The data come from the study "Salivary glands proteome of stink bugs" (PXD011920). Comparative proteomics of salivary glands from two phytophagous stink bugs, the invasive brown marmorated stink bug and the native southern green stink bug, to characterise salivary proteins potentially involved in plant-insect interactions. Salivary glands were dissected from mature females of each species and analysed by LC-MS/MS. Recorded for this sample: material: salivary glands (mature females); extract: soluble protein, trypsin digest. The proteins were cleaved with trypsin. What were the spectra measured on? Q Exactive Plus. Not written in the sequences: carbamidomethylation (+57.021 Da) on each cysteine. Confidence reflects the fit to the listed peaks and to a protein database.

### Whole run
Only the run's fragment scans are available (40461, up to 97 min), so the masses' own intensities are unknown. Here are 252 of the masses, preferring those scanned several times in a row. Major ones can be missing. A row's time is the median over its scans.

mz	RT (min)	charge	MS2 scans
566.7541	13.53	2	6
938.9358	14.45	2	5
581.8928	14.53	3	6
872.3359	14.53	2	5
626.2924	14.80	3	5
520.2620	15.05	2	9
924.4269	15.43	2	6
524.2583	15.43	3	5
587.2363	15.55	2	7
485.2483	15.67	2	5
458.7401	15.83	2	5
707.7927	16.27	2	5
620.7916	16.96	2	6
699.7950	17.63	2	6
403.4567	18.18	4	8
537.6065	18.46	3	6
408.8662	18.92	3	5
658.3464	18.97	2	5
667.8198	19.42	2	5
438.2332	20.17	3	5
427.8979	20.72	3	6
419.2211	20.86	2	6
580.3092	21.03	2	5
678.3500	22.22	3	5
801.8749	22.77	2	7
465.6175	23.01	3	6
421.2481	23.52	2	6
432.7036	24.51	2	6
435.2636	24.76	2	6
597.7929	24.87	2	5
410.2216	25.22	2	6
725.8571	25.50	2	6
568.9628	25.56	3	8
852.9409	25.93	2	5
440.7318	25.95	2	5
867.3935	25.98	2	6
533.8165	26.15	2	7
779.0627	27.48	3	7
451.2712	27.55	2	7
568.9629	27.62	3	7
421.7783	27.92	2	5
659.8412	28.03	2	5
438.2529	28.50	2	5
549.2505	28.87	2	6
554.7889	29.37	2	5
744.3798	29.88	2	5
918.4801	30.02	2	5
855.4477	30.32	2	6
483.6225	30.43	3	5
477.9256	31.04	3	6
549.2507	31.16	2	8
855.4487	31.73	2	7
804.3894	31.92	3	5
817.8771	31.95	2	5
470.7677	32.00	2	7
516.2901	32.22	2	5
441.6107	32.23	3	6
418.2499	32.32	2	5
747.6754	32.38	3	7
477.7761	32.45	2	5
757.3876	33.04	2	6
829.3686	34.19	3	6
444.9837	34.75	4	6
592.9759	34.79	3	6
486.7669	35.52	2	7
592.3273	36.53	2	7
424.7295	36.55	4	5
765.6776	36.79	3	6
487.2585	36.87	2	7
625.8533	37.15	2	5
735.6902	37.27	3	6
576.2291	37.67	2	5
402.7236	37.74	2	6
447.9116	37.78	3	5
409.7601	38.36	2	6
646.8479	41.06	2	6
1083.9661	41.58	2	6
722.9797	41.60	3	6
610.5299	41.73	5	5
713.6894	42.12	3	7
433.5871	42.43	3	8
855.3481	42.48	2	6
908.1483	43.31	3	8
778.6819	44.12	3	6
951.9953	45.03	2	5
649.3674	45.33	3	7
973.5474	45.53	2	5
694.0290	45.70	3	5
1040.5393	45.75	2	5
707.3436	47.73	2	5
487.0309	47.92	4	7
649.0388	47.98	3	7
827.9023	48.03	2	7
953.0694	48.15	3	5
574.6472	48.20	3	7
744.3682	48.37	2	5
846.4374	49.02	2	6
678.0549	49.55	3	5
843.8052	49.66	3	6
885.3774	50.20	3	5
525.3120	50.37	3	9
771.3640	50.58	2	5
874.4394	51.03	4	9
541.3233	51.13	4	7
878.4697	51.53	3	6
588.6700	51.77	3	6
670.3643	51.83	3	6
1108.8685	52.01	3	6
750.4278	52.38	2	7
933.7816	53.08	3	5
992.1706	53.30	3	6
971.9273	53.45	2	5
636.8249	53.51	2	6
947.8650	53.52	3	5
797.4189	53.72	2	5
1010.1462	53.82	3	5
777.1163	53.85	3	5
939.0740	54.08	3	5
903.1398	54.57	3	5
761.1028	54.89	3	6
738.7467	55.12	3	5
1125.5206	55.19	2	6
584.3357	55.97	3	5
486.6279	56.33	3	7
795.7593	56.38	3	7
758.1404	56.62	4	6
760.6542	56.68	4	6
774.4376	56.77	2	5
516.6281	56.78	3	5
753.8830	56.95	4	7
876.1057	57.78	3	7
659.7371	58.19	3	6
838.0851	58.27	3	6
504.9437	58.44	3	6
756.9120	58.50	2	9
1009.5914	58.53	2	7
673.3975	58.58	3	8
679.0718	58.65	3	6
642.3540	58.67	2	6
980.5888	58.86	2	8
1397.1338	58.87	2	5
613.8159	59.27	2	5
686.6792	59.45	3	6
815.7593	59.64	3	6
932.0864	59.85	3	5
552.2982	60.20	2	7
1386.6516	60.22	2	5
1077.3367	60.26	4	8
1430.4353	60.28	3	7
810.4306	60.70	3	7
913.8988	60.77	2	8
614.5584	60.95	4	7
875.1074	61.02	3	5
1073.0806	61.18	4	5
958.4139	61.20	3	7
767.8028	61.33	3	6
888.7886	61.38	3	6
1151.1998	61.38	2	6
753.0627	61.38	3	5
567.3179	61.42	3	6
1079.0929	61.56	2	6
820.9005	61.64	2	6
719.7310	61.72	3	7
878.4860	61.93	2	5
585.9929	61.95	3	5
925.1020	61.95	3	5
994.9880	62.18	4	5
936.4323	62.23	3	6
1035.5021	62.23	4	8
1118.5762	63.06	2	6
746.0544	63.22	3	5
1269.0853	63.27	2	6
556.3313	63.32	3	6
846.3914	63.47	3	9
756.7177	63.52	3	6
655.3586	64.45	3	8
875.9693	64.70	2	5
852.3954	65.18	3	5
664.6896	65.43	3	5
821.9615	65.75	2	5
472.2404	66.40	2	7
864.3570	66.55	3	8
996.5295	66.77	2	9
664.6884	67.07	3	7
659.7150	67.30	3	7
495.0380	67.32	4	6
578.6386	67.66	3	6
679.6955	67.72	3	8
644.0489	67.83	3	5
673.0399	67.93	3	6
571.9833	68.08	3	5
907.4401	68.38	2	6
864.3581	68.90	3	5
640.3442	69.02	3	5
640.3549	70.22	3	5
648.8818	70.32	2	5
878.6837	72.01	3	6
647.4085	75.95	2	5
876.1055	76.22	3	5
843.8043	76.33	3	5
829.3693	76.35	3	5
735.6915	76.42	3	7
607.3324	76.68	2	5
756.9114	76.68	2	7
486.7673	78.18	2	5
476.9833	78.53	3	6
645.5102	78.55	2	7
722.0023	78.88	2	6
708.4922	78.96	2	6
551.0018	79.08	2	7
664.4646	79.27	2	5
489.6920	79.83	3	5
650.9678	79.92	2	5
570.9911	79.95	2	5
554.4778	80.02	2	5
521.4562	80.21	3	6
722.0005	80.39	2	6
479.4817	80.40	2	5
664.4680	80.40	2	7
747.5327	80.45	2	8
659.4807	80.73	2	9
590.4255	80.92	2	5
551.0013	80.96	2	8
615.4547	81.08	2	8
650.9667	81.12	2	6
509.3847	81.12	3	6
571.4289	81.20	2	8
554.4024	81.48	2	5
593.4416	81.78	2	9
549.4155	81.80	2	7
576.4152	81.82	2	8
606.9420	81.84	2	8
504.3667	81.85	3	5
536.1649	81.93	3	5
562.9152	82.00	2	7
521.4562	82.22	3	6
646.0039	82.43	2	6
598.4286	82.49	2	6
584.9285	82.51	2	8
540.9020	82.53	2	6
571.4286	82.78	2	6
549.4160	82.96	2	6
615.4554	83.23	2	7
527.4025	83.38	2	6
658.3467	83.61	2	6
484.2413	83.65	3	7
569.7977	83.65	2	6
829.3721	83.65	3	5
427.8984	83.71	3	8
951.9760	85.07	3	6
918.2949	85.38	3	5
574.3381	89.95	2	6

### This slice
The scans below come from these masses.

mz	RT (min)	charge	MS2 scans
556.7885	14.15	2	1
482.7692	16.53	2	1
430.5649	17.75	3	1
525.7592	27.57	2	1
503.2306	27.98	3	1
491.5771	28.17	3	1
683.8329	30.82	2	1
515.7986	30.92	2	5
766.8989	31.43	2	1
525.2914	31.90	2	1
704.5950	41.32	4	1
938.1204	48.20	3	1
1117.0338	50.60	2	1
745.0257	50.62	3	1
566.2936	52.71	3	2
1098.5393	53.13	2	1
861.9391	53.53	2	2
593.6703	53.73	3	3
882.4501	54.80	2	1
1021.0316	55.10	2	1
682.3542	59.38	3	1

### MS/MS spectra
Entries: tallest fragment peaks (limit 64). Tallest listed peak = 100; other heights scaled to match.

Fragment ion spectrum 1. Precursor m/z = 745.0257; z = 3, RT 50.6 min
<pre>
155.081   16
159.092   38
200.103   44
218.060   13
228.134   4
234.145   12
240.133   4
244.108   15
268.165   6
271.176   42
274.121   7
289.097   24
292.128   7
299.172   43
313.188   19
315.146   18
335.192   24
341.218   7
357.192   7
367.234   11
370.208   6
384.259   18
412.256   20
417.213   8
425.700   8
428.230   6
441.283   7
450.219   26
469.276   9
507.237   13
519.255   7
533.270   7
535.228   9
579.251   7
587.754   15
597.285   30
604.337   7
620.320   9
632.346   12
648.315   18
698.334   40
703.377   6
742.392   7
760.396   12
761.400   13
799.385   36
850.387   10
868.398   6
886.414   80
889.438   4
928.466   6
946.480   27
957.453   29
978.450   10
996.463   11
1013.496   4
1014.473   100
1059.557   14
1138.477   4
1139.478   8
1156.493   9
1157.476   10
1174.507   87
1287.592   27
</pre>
Best match: AGAVLGYAGWLCGASTTFDTSK
Confidence: 99%
Peak labels:
* 234.145 = y2
* 335.192 = y3
* 450.219 = y4
* 597.285 = y5
* 698.334 = y6
* 799.385 = y7
* 886.414 = y8
* 957.453 = y9
* 1014.473 = y10
* 1174.507 = y11
* 587.754 = y11++
* 1287.592 = y12
* 200.103 = b3
* 299.172 = b4
* 412.256 = b5
* 469.276 = b6
* 632.346 = b7
* 703.377 = b8
* 760.396 = b9
* 946.480 = b10
* 1059.557 = b11
* 159.092 = y3-H2O++
* 868.398 = y8-H2O
* 996.463 = y10-H2O
* 1156.493 = y11-H2O
* 1157.476 = y11-NH3
* 742.392 = b9-H2O
* 928.466 = b10-H2O
* 271.176 = a4
* 384.259 = a5
* 441.283 = a6
* 218.060 = internal CG
* 228.134 = internal GAV
* 244.108 = internal GW
* 274.121 = internal LC
* 289.097 = internal CGA
* 292.128 = internal GYA
* 315.146 = internal AGW
* 341.218 = internal GAVL
* 357.192 = internal GWL
* 428.230 = internal AGWL

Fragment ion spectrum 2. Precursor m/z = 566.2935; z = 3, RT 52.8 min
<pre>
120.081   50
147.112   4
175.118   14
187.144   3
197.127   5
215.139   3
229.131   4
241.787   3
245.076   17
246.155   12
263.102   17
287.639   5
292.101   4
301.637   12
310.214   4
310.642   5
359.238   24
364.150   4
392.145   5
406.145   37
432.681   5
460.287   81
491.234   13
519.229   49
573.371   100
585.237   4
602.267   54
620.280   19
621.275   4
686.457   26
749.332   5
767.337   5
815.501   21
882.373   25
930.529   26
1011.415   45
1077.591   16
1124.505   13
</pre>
Best match: unidentified

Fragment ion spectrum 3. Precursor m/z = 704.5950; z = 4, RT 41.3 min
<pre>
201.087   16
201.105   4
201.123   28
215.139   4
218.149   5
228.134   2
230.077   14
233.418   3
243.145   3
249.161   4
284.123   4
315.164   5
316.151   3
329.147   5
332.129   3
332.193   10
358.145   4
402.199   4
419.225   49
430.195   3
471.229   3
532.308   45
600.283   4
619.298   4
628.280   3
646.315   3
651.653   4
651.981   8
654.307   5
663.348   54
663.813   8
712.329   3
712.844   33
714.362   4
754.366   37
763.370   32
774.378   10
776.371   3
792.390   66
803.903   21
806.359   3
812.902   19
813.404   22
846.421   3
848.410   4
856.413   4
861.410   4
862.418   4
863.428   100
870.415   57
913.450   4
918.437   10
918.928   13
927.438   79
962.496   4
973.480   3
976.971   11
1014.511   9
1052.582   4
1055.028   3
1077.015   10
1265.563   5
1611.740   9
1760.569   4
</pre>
Best match: GGKPMEITGTHTEVSVDNVAEMISNAK
Confidence: 99%
Peak labels:
* 218.149 = y2
* 332.193 = y3
* 419.225 = y4
* 532.308 = y5
* 663.348 = y6
* 792.390 = y7
* 863.428 = y8
* 962.496 = y9
* 243.145 = b3
* 600.283 = b6
* 763.370 = b15++
* 812.902 = b16++
* 870.415 = b17++
* 927.438 = b18++
* 976.971 = b19++
* 651.653 = b19+++
* 1077.015 = b21++
* 201.123 = y2-NH3
* 315.164 = y3-NH3
* 402.199 = y4-NH3
* 774.378 = y7-H2O
* 754.366 = b15-H2O++
* 803.903 = b16-H2O++
* 861.410 = b17-H2O++
* 918.437 = b18-H2O++
* 918.928 = b18-NH3++
* 201.087 = internal AE
* 215.139 = internal IT
* 230.077 = internal DN
* 316.151 = internal EVS
* 329.147 = internal VDN
* 332.129 = internal AEM
* 358.145 = internal PME
* 471.229 = internal PMEI
* 813.404 = b16++ iso1

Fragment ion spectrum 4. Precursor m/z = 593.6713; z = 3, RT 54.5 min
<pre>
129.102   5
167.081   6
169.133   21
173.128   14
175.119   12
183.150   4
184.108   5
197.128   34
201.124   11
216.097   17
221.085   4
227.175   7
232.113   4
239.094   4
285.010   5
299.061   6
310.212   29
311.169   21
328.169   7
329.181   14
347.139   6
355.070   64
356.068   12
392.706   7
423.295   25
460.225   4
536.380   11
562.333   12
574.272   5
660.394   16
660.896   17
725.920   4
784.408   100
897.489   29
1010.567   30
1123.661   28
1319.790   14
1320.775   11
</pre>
Best match: ISQMPVILLPLHFDR
Confidence: 99%
Peak labels:
* 175.119 = y1
* 574.272 = y4
* 784.408 = y6
* 392.706 = y6++
* 897.489 = y7
* 1010.567 = y8
* 1123.661 = y9
* 562.333 = y9++
* 1319.790 = y11
* 660.394 = y11++
* 725.920 = y12++
* 201.124 = b2
* 329.181 = b3
* 460.225 = b4
* 311.169 = b3-H2O
* 173.128 = a2
* 169.133 = internal PV-CO
* 197.128 = internal PV
* 216.097 = internal SQ
* 227.175 = internal IL
* 310.212 = internal PVI
* 328.169 = internal MPV
* 347.139 = internal SQM
* 423.295 = internal PVIL
* 536.380 = internal PVILL
* 660.896 = y11++ iso1

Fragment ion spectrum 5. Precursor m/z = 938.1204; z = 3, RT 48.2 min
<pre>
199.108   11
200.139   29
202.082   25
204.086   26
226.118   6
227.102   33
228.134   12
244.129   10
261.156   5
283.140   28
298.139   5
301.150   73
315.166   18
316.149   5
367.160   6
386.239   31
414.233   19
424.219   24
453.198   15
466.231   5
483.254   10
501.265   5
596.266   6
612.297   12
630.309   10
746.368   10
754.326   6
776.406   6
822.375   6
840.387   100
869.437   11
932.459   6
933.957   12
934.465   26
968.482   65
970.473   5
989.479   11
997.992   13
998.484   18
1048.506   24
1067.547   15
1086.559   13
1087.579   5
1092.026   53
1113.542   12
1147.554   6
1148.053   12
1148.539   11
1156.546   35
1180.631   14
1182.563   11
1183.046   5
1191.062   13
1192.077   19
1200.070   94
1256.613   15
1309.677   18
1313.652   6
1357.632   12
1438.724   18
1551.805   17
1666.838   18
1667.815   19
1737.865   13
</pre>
Best match: VSNLSESTQEADLEELVKPFGDYNK
Confidence: 99%
Peak labels:
* 261.156 = y2
* 424.219 = y3
* 596.266 = y5
* 840.387 = y7
* 968.482 = y8
* 1067.547 = y9
* 1180.631 = y10
* 1309.677 = y11
* 1438.724 = y12
* 1551.805 = y13
* 776.406 = y13++
* 1666.838 = y14
* 1737.865 = y15
* 869.437 = y15++
* 933.957 = y16++
* 997.992 = y17++
* 1048.506 = y18++
* 1092.026 = y19++
* 1156.546 = y20++
* 1200.070 = y21++
* 1256.613 = y22++
* 301.150 = b3
* 414.233 = b4
* 501.265 = b5
* 630.309 = b6
* 244.129 = y2-NH3
* 822.375 = y7-H2O
* 989.479 = y17-NH3++
* 1147.554 = y20-H2O++
* 1191.062 = y21-H2O++
* 283.140 = b3-H2O
* 483.254 = b5-H2O
* 612.297 = b6-H2O
* 386.239 = a4
* 200.139 = internal NL-CO
* 202.082 = internal SN
* 228.134 = internal NL
* 315.166 = internal SNL
* 934.465 = y16++ iso1
* 1148.053 = y20-H2O++ iso1

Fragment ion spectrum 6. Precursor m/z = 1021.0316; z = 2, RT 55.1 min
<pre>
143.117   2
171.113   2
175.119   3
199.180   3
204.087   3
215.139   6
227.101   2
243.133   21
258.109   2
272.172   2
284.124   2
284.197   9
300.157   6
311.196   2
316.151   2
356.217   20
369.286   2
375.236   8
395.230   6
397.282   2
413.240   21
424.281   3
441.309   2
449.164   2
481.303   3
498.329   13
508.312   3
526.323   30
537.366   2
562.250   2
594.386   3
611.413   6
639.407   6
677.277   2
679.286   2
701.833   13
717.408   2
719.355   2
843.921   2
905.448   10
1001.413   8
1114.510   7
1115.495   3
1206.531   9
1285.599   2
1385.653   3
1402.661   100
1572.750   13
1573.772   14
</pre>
Best match: IELIGIPVGEDWGTADSLR
Confidence: 99%
Peak labels:
* 175.119 = y1
* 375.236 = y3
* 905.448 = y8
* 1206.531 = y11
* 1402.661 = y13
* 701.833 = y13++
* 1572.750 = y15
* 243.133 = b2
* 356.217 = b3
* 526.323 = b5
* 639.407 = b6
* 508.312 = b5-H2O
* 215.139 = a2
* 498.329 = a5
* 611.413 = a6
* 143.117 = internal IG-CO
* 171.113 = internal IG
* 284.197 = internal LIG
* 316.151 = internal DSL
* 397.282 = internal LIGI
* 413.240 = internal ELIG

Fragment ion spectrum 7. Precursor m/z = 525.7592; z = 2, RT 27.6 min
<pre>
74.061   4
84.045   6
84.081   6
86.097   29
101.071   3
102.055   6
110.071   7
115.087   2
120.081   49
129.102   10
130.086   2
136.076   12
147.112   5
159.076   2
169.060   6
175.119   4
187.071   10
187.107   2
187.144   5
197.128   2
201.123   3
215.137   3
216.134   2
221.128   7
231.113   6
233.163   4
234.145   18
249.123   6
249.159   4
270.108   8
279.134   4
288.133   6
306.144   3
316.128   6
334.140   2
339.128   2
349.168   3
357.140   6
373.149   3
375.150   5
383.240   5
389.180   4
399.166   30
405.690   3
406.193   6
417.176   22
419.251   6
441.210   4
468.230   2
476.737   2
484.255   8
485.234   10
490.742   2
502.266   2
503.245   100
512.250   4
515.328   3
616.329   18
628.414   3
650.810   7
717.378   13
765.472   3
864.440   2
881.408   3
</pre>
Best match: EGFTLPGDSK
Confidence: 99%
Peak labels:
* 147.112 = y1
* 234.145 = y2
* 349.168 = y3
* 406.193 = y4
* 503.245 = y5
* 616.329 = y6
* 717.378 = y7
* 864.440 = y8
* 187.071 = b2
* 334.140 = b3
* 129.102 = y1-H2O
* 130.086 = y1-NH3
* 216.134 = y2-H2O
* 485.234 = y5-H2O
* 169.060 = b2-H2O
* 316.128 = b3-H2O
* 417.176 = b4-H2O
* 102.055 = a1
* 159.076 = a2
* 306.144 = a3
* 187.144 = internal TL-CO
* 197.128 = internal TL-H2O
* 215.137 = internal TL
* 221.128 = internal FT-CO
* 231.113 = internal FT-H2O
* 249.123 = internal FT
* 270.108 = internal PGD
* 357.140 = internal PGDS
* 74.061 = Imm-T
* 84.045 = Imm-E-H2O
* 84.081 = Imm-K-NH3
* 86.097 = Imm-L/I
* 120.081 = Imm-F

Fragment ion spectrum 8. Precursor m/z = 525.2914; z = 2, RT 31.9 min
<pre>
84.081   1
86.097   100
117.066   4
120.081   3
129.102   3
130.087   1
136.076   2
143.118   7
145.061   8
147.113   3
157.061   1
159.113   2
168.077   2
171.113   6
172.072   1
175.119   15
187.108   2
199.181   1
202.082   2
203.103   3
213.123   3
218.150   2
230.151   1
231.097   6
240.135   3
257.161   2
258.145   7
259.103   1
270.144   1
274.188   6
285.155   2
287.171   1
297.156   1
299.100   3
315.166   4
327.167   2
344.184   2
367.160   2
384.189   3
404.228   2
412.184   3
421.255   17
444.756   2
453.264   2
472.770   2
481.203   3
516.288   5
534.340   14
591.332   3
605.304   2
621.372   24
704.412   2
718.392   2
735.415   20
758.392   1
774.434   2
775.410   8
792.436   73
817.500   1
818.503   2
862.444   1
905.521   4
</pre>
Best match: SGLGNSIFVR
Confidence: 99%
Peak labels:
* 175.119 = y1
* 274.188 = y2
* 421.255 = y3
* 534.340 = y4
* 621.372 = y5
* 735.415 = y6
* 792.436 = y7
* 905.521 = y8
* 453.264 = y8++
* 145.061 = b2
* 258.145 = b3
* 315.166 = b4
* 257.161 = y2-NH3
* 404.228 = y3-NH3
* 718.392 = y6-NH3
* 775.410 = y7-NH3
* 472.770 = y9-H2O++
* 240.135 = b3-H2O
* 297.156 = b4-H2O
* 412.184 = b5-NH3
* 117.066 = a2
* 230.151 = a3
* 287.171 = a4
* 516.288 = precursor-H2O++
* 143.118 = internal GL-CO
* 171.113 = internal GL
* 172.072 = internal GN
* 202.082 = internal NS
* 259.103 = internal GNS
* 285.155 = internal LGN
* 86.097 = Imm-L/I
* 120.081 = Imm-F
Another precursor seems to contribute: TEIIIMATR, 2+, precursor 524.30. Ions: b2 231.097, b3 344.184, y5 591.332, y6 704.412, y7 817.500

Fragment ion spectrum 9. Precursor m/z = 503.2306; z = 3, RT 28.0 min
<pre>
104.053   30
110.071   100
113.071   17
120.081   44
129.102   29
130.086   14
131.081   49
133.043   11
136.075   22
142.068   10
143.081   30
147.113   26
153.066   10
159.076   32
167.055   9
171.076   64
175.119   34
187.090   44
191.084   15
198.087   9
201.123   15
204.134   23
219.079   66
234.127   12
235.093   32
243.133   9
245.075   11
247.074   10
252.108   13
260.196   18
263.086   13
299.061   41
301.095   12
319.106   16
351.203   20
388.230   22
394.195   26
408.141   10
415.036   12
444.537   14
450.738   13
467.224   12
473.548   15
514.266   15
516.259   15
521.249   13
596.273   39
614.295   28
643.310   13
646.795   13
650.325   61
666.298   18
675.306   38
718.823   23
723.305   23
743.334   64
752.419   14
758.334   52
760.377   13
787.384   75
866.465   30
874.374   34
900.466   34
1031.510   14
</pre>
Best match: ASGTCMLHFDNVR
Confidence: 99%
Peak labels:
* 175.119 = y1
* 388.230 = y3
* 650.325 = y5
* 787.384 = y6
* 394.195 = y6++
* 900.466 = y7
* 450.738 = y7++
* 1031.510 = y8
* 516.259 = y8++
* 596.273 = y9++
* 646.795 = y10++
* 675.306 = y11++
* 718.823 = y12++
* 159.076 = b2
* 666.298 = y11-H2O++
* 198.087 = b3-H2O
* 131.081 = a2
* 301.095 = internal GTC-H2O
* 319.106 = internal GTC
* 104.053 = Imm-M
* 110.071 = Imm-H
* 120.081 = Imm-F
* 133.043 = Imm-C(cam)
Another precursor seems to contribute: DMDEYFGK, 2+, precursor 502.70. Ions: y1 147.113, y2 204.134, b2 247.074, y3 351.203, y4 514.266, y5 643.310, y6 758.334

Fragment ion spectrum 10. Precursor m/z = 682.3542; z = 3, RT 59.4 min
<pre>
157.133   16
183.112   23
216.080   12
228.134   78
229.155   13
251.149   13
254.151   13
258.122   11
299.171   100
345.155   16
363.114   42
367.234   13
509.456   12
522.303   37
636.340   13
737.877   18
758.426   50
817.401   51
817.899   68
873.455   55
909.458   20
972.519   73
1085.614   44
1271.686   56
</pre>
Best match: LNALCMAWLVDHVYAIR
Confidence: 99%
Peak labels:
* 522.303 = y4
* 758.426 = y6
* 873.455 = y7
* 972.519 = y8
* 1085.614 = y9
* 1271.686 = y10
* 636.340 = y10++
* 817.401 = y13++
* 909.458 = y15++
* 228.134 = b2
* 299.171 = b3
* 258.122 = internal AW
* 345.155 = internal ALC
* 363.114 = internal CMA
* 817.899 = y13++ iso1

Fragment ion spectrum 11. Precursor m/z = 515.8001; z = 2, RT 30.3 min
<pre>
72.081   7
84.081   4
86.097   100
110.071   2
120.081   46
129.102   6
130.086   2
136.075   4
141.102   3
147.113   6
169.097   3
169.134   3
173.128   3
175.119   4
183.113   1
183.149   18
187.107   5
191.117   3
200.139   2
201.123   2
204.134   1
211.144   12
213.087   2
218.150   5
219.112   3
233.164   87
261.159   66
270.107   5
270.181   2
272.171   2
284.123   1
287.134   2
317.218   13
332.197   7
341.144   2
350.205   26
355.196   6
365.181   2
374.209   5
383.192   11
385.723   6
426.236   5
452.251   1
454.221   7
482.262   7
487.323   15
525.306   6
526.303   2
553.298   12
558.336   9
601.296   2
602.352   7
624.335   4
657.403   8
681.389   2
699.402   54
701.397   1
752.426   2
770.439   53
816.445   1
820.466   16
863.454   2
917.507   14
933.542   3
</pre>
Best match: IFAPDGIVAK
Confidence: 99%
Peak labels:
* 147.113 = y1
* 218.150 = y2
* 317.218 = y3
* 487.323 = y5
* 602.352 = y6
* 699.402 = y7
* 350.205 = y7++
* 770.439 = y8
* 385.723 = y8++
* 917.507 = y9
* 261.159 = b2
* 332.197 = b3
* 601.296 = b6
* 129.102 = y1-H2O
* 130.086 = y1-NH3
* 200.139 = y2-H2O
* 201.123 = y2-NH3
* 681.389 = y7-H2O
* 752.426 = y8-H2O
* 233.164 = a2
* 141.102 = internal AP-CO
* 169.097 = internal AP
* 191.117 = internal FA-CO
* 213.087 = internal PD
* 219.112 = internal FA
* 270.107 = internal PDG
* 270.181 = internal GIV
* 284.123 = internal APD
* 341.144 = internal APDG
* 383.192 = internal PDGI
* 482.262 = internal PDGIV
* 553.298 = internal PDGIVA
* 72.081 = Imm-V
* 84.081 = Imm-K-NH3
* 86.097 = Imm-L/I
* 120.081 = Imm-F

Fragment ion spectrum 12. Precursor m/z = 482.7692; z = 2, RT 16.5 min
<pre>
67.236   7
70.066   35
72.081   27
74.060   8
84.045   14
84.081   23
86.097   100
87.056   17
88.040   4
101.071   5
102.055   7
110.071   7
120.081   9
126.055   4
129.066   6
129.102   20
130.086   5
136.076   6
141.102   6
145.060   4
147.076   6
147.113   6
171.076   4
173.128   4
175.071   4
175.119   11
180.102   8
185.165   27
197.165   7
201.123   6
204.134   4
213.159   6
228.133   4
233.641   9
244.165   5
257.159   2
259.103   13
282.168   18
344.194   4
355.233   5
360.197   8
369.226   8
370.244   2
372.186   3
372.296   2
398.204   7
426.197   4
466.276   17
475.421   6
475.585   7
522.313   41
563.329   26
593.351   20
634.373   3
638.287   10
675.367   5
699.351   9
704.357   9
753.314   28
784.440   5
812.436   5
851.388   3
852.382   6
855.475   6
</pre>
Best match: SGNLAPHLR
Confidence: 95%
Peak labels:
* 175.119 = y1
* 522.313 = y4
* 593.351 = y5
* 145.060 = b2
* 259.103 = b3
* 372.186 = b4
* 426.197 = b5-NH3
* 344.194 = a4
* 70.066 = Imm-P
* 86.097 = Imm-L/I
* 87.056 = Imm-N
* 110.071 = Imm-H

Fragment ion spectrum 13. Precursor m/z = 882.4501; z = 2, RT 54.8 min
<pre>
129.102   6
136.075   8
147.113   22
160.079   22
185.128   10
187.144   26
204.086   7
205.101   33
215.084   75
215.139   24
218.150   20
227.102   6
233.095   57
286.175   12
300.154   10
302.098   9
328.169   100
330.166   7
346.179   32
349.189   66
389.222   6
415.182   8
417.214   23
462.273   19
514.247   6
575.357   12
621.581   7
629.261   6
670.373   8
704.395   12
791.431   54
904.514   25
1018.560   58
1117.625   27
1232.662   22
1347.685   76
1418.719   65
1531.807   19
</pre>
Best match: MTLADDVNLSELIMAK
Confidence: 99%
Peak labels:
* 147.113 = y1
* 218.150 = y2
* 349.189 = y3
* 462.273 = y4
* 575.357 = y5
* 704.395 = y6
* 791.431 = y7
* 904.514 = y8
* 1018.560 = y9
* 1117.625 = y10
* 1232.662 = y11
* 1347.685 = y12
* 1418.719 = y13
* 1531.807 = y14
* 233.095 = b2
* 346.179 = b3
* 417.214 = b4
* 129.102 = y1-H2O
* 215.084 = b2-H2O
* 328.169 = b3-H2O
* 629.261 = b6-H2O
* 205.101 = a2
* 389.222 = a4
* 185.128 = internal LA
* 187.144 = internal TL-CO
* 215.139 = internal TL
* 286.175 = internal TLA
* 300.154 = internal LAD
* 302.098 = internal ADD
* 330.166 = internal LSE
* 415.182 = internal LADD

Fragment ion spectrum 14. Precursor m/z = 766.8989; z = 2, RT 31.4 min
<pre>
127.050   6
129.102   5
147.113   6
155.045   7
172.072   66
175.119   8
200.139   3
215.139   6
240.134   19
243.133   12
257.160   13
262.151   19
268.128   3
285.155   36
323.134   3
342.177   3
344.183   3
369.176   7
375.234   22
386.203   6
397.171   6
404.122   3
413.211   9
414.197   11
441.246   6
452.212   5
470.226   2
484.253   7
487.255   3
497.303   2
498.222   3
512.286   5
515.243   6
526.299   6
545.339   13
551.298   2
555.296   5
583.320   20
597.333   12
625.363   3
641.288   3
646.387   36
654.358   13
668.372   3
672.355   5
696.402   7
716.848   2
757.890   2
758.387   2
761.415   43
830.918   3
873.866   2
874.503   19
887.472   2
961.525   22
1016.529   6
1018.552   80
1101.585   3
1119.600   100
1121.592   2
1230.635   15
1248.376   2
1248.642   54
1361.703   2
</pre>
Best match: GNIETGSLDTGIISR
Confidence: 99%
Peak labels:
* 175.119 = y1
* 262.151 = y2
* 375.234 = y3
* 545.339 = y5
* 646.387 = y6
* 761.415 = y7
* 874.503 = y8
* 961.525 = y9
* 1018.552 = y10
* 1119.600 = y11
* 1248.642 = y12
* 172.072 = b2
* 285.155 = b3
* 414.197 = b4
* 515.243 = b5
* 1101.585 = y11-H2O
* 551.298 = y11-H2O++
* 1230.635 = y12-H2O
* 672.355 = y13-H2O++
* 155.045 = b2-NH3
* 268.128 = b3-NH3
* 397.171 = b4-NH3
* 498.222 = b5-NH3
* 641.288 = b7-H2O
* 257.160 = a3
* 386.203 = a4
* 757.890 = precursor-H2O++
* 758.387 = precursor-NH3++
* 215.139 = internal IE-CO
* 243.133 = internal IE
* 344.183 = internal IET

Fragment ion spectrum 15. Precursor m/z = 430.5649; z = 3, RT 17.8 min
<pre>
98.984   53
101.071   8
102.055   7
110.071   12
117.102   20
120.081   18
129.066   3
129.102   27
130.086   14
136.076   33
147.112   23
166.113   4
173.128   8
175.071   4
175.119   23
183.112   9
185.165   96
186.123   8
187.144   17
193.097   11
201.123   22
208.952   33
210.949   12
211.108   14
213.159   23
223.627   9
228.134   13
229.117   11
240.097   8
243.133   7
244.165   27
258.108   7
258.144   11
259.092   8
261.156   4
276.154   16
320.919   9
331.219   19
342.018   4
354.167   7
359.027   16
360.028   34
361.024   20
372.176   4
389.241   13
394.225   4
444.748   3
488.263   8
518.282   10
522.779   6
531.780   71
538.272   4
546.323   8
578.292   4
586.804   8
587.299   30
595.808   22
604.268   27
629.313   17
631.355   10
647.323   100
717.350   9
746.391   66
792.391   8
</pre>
Best match: VQSSTLLDDRR
Confidence: 99%
Peak labels:
* 175.119 = y1
* 331.219 = y2
* 166.113 = y2++
* 223.627 = y3++
* 394.225 = y6++
* 444.748 = y7++
* 488.263 = y8++
* 531.780 = y9++
* 595.808 = y10++
* 228.134 = b2
* 522.779 = y9-H2O++
* 586.804 = y10-H2O++
* 587.299 = y10-NH3++
* 211.108 = b2-NH3
* 101.071 = Imm-Q

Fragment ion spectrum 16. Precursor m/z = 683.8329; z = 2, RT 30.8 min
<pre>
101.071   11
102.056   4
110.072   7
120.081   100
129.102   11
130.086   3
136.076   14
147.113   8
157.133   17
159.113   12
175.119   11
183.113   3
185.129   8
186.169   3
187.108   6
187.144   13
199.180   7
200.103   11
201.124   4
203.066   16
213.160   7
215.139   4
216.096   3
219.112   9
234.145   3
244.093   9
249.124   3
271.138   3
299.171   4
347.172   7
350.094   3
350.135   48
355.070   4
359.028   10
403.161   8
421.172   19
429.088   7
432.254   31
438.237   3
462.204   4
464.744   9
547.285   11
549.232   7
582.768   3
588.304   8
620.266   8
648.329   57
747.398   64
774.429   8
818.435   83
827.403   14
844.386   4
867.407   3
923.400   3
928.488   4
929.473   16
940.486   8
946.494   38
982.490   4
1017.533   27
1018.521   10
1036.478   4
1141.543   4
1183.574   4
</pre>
Best match: SDFAQAVTDSGIR
Confidence: 99%
Peak labels:
* 175.119 = y1
* 432.254 = y4
* 547.285 = y5
* 648.329 = y6
* 747.398 = y7
* 818.435 = y8
* 946.494 = y9
* 1017.533 = y10
* 203.066 = b2
* 350.135 = b3
* 421.172 = b4
* 549.232 = b5
* 620.266 = b6
* 928.488 = y9-H2O
* 929.473 = y9-NH3
* 464.744 = y9-H2O++
* 403.161 = b4-H2O
* 183.113 = internal VT-H2O
* 200.103 = internal AQ
* 201.124 = internal VT
* 219.112 = internal FA
* 271.138 = internal AQA
* 299.171 = internal QAV
* 347.172 = internal FAQ
* 101.071 = Imm-Q
* 120.081 = Imm-F

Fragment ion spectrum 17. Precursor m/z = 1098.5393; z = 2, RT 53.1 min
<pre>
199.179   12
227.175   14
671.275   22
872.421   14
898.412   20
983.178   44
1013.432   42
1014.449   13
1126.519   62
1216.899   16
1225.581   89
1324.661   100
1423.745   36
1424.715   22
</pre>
Best match: LLEN(deam)GNMVVVIDNLSNCYK
Confidence: 80%
Other possibilities: LLENGN(deam)MVVVIDNLSNCYK, probability 10%
Peak labels (best match):
* 671.275 = y5
* 898.412 = y7
* 1013.432 = y8
* 1126.519 = y9
* 1225.581 = y10
* 1324.661 = y11
* 1423.745 = y12
* 227.175 = b2
* 872.421 = b8
* 199.179 = a2

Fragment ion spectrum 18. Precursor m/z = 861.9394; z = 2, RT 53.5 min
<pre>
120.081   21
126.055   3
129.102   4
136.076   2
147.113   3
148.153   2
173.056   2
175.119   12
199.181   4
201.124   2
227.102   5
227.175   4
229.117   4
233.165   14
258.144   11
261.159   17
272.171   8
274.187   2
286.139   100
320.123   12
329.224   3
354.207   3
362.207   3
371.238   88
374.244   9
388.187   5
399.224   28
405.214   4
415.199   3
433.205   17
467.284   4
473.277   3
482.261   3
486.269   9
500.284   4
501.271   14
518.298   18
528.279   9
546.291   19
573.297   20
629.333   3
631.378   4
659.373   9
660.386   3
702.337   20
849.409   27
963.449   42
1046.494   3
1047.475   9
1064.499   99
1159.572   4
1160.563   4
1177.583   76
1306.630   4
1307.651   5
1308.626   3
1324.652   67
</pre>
Best match: GDLLFLTNFESDPVR
Confidence: 99%
Peak labels:
* 175.119 = y1
* 274.187 = y2
* 371.238 = y3
* 486.269 = y4
* 573.297 = y5
* 702.337 = y6
* 849.409 = y7
* 963.449 = y8
* 1064.499 = y9
* 1177.583 = y10
* 1324.652 = y11
* 173.056 = b2
* 286.139 = b3
* 399.224 = b4
* 546.291 = b5
* 659.373 = b6
* 1046.494 = y9-H2O
* 1047.475 = y9-NH3
* 1159.572 = y10-H2O
* 1160.563 = y10-NH3
* 1306.630 = y11-H2O
* 528.279 = b5-H2O
* 258.144 = a3
* 518.298 = a5
* 631.378 = a6
* 199.181 = internal LL-CO
* 201.124 = internal DL-CO
* 227.175 = internal LL
* 229.117 = internal DL
* 233.165 = internal LF-CO
* 261.159 = internal LF
* 362.207 = internal FLT
* 374.244 = internal LLF
* 120.081 = Imm-F

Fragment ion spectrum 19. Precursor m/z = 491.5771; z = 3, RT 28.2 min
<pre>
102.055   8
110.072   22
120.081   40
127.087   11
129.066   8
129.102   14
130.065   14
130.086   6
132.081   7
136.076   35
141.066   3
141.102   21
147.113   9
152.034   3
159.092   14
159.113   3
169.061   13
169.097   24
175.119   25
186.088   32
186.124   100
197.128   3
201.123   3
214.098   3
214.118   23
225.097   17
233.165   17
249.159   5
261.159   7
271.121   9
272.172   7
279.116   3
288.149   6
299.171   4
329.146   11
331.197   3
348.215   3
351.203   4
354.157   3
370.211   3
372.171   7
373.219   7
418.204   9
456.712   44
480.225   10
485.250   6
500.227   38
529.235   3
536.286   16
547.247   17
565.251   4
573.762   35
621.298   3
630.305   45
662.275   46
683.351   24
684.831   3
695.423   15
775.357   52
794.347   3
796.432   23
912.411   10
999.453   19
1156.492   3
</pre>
Best match: NVLFSHLDENER
Confidence: 99%
Peak labels:
* 175.119 = y1
* 418.204 = y3
* 547.247 = y4
* 662.275 = y5
* 775.357 = y6
* 912.411 = y7
* 456.712 = y7++
* 999.453 = y8
* 500.227 = y8++
* 573.762 = y9++
* 630.305 = y10++
* 214.118 = b2
* 529.235 = y4-H2O
* 565.251 = y9-NH3++
* 621.298 = y10-H2O++
* 186.124 = a2
* 225.097 = internal SH
* 233.165 = internal LF-CO
* 261.159 = internal LF
* 485.250 = internal LFSH
* 102.055 = Imm-E
* 110.072 = Imm-H
* 120.081 = Imm-F

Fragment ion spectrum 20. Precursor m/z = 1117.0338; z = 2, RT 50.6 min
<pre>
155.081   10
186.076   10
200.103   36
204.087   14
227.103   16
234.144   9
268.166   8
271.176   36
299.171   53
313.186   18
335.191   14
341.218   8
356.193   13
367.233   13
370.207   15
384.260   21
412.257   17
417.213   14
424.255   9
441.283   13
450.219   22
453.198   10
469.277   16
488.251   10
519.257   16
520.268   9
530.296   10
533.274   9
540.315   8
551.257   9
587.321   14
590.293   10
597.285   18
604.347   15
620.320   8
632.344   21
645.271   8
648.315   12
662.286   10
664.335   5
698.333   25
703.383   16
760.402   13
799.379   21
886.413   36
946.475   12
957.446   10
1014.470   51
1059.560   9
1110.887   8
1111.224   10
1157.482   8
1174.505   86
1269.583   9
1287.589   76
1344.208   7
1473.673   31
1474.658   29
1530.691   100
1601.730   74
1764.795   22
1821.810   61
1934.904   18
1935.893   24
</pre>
The same neutral mass as scan 1, in a different charge state and at about the same time. Shared peaks include that scan's y5, y6, y7, y8, y9, y10, y11 and y12.
Best match: AGAVLGYAGWLCGASTTFDTSK
Confidence: 99%
Peak labels:
* 234.144 = y2
* 335.191 = y3
* 450.219 = y4
* 597.285 = y5
* 698.333 = y6
* 799.379 = y7
* 886.413 = y8
* 957.446 = y9
* 1014.470 = y10
* 1174.505 = y11
* 1287.589 = y12
* 1473.673 = y13
* 1530.691 = y14
* 1601.730 = y15
* 1764.795 = y16
* 1821.810 = y17
* 1934.904 = y18
* 200.103 = b3
* 299.171 = b4
* 412.257 = b5
* 469.277 = b6
* 632.344 = b7
* 703.383 = b8
* 760.402 = b9
* 946.475 = b10
* 1059.560 = b11
* 1157.482 = y11-NH3
* 1269.583 = y12-H2O
* 271.176 = a4
* 384.260 = a5
* 441.283 = a6
* 604.347 = a7
* 341.218 = internal GAVL
* 1935.893 = y18 iso1

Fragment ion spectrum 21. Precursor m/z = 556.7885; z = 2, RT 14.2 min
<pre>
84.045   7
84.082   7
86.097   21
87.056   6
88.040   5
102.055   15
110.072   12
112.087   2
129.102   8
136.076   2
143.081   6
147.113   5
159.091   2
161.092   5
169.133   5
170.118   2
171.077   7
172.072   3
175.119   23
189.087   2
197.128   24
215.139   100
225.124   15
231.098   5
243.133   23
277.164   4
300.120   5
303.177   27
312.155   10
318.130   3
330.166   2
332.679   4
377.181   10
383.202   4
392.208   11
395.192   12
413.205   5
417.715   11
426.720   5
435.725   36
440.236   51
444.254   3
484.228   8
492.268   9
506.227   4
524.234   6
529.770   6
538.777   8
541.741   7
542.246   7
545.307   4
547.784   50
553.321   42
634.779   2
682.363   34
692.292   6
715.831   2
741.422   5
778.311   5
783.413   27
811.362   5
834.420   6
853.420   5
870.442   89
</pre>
Best match: ELSTEIHQR
Confidence: 99%
Peak labels:
* 175.119 = y1
* 303.177 = y2
* 440.236 = y3
* 553.321 = y4
* 277.164 = y4++
* 682.363 = y5
* 783.413 = y6
* 392.208 = y6++
* 870.442 = y7
* 435.725 = y7++
* 492.268 = y8++
* 243.133 = b2
* 330.166 = b3
* 332.679 = y5-H2O++
* 383.202 = y6-H2O++
* 853.420 = y7-NH3
* 426.720 = y7-H2O++
* 225.124 = b2-H2O
* 312.155 = b3-H2O
* 413.205 = b4-H2O
* 542.246 = b5-H2O
* 102.055 = a1
* 215.139 = a2
* 547.784 = precursor-H2O++
* 161.092 = internal ST-CO
* 171.077 = internal ST-H2O
* 189.087 = internal ST
* 231.098 = internal TE
* 300.120 = internal STE-H2O
* 318.130 = internal STE
* 84.045 = Imm-E-H2O
* 86.097 = Imm-L/I
* 110.072 = Imm-H
* 112.087 = Imm-R-NH3

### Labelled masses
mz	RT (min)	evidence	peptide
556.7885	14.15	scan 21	ELSTEIHQR
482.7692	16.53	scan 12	SGNLAPHLR
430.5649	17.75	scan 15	VQSSTLLDDRR
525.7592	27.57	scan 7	EGFTLPGDSK
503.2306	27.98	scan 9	ASGTCMLHFDNVR
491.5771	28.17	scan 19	NVLFSHLDENER
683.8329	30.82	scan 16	SDFAQAVTDSGIR
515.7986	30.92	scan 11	IFAPDGIVAK
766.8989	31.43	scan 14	GNIETGSLDTGIISR
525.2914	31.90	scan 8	SGLGNSIFVR
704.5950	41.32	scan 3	GGKPMEITGTHTEVSVDNVAEMISNAK
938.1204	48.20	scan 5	VSNLSESTQEADLEELVKPFGDYNK
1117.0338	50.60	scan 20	AGAVLGYAGWLCGASTTFDTSK
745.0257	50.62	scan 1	AGAVLGYAGWLCGASTTFDTSK
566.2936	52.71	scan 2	unknown
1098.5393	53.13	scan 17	LLEN(deam)GNMVVVIDNLSNCYK (uncertain)
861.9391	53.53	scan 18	GDLLFLTNFESDPVR
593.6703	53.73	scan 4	ISQMPVILLPLHFDR
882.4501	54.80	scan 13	MTLADDVNLSELIMAK
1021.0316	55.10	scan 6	IELIGIPVGEDWGTADSLR
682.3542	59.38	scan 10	LNALCMAWLVDHVYAIR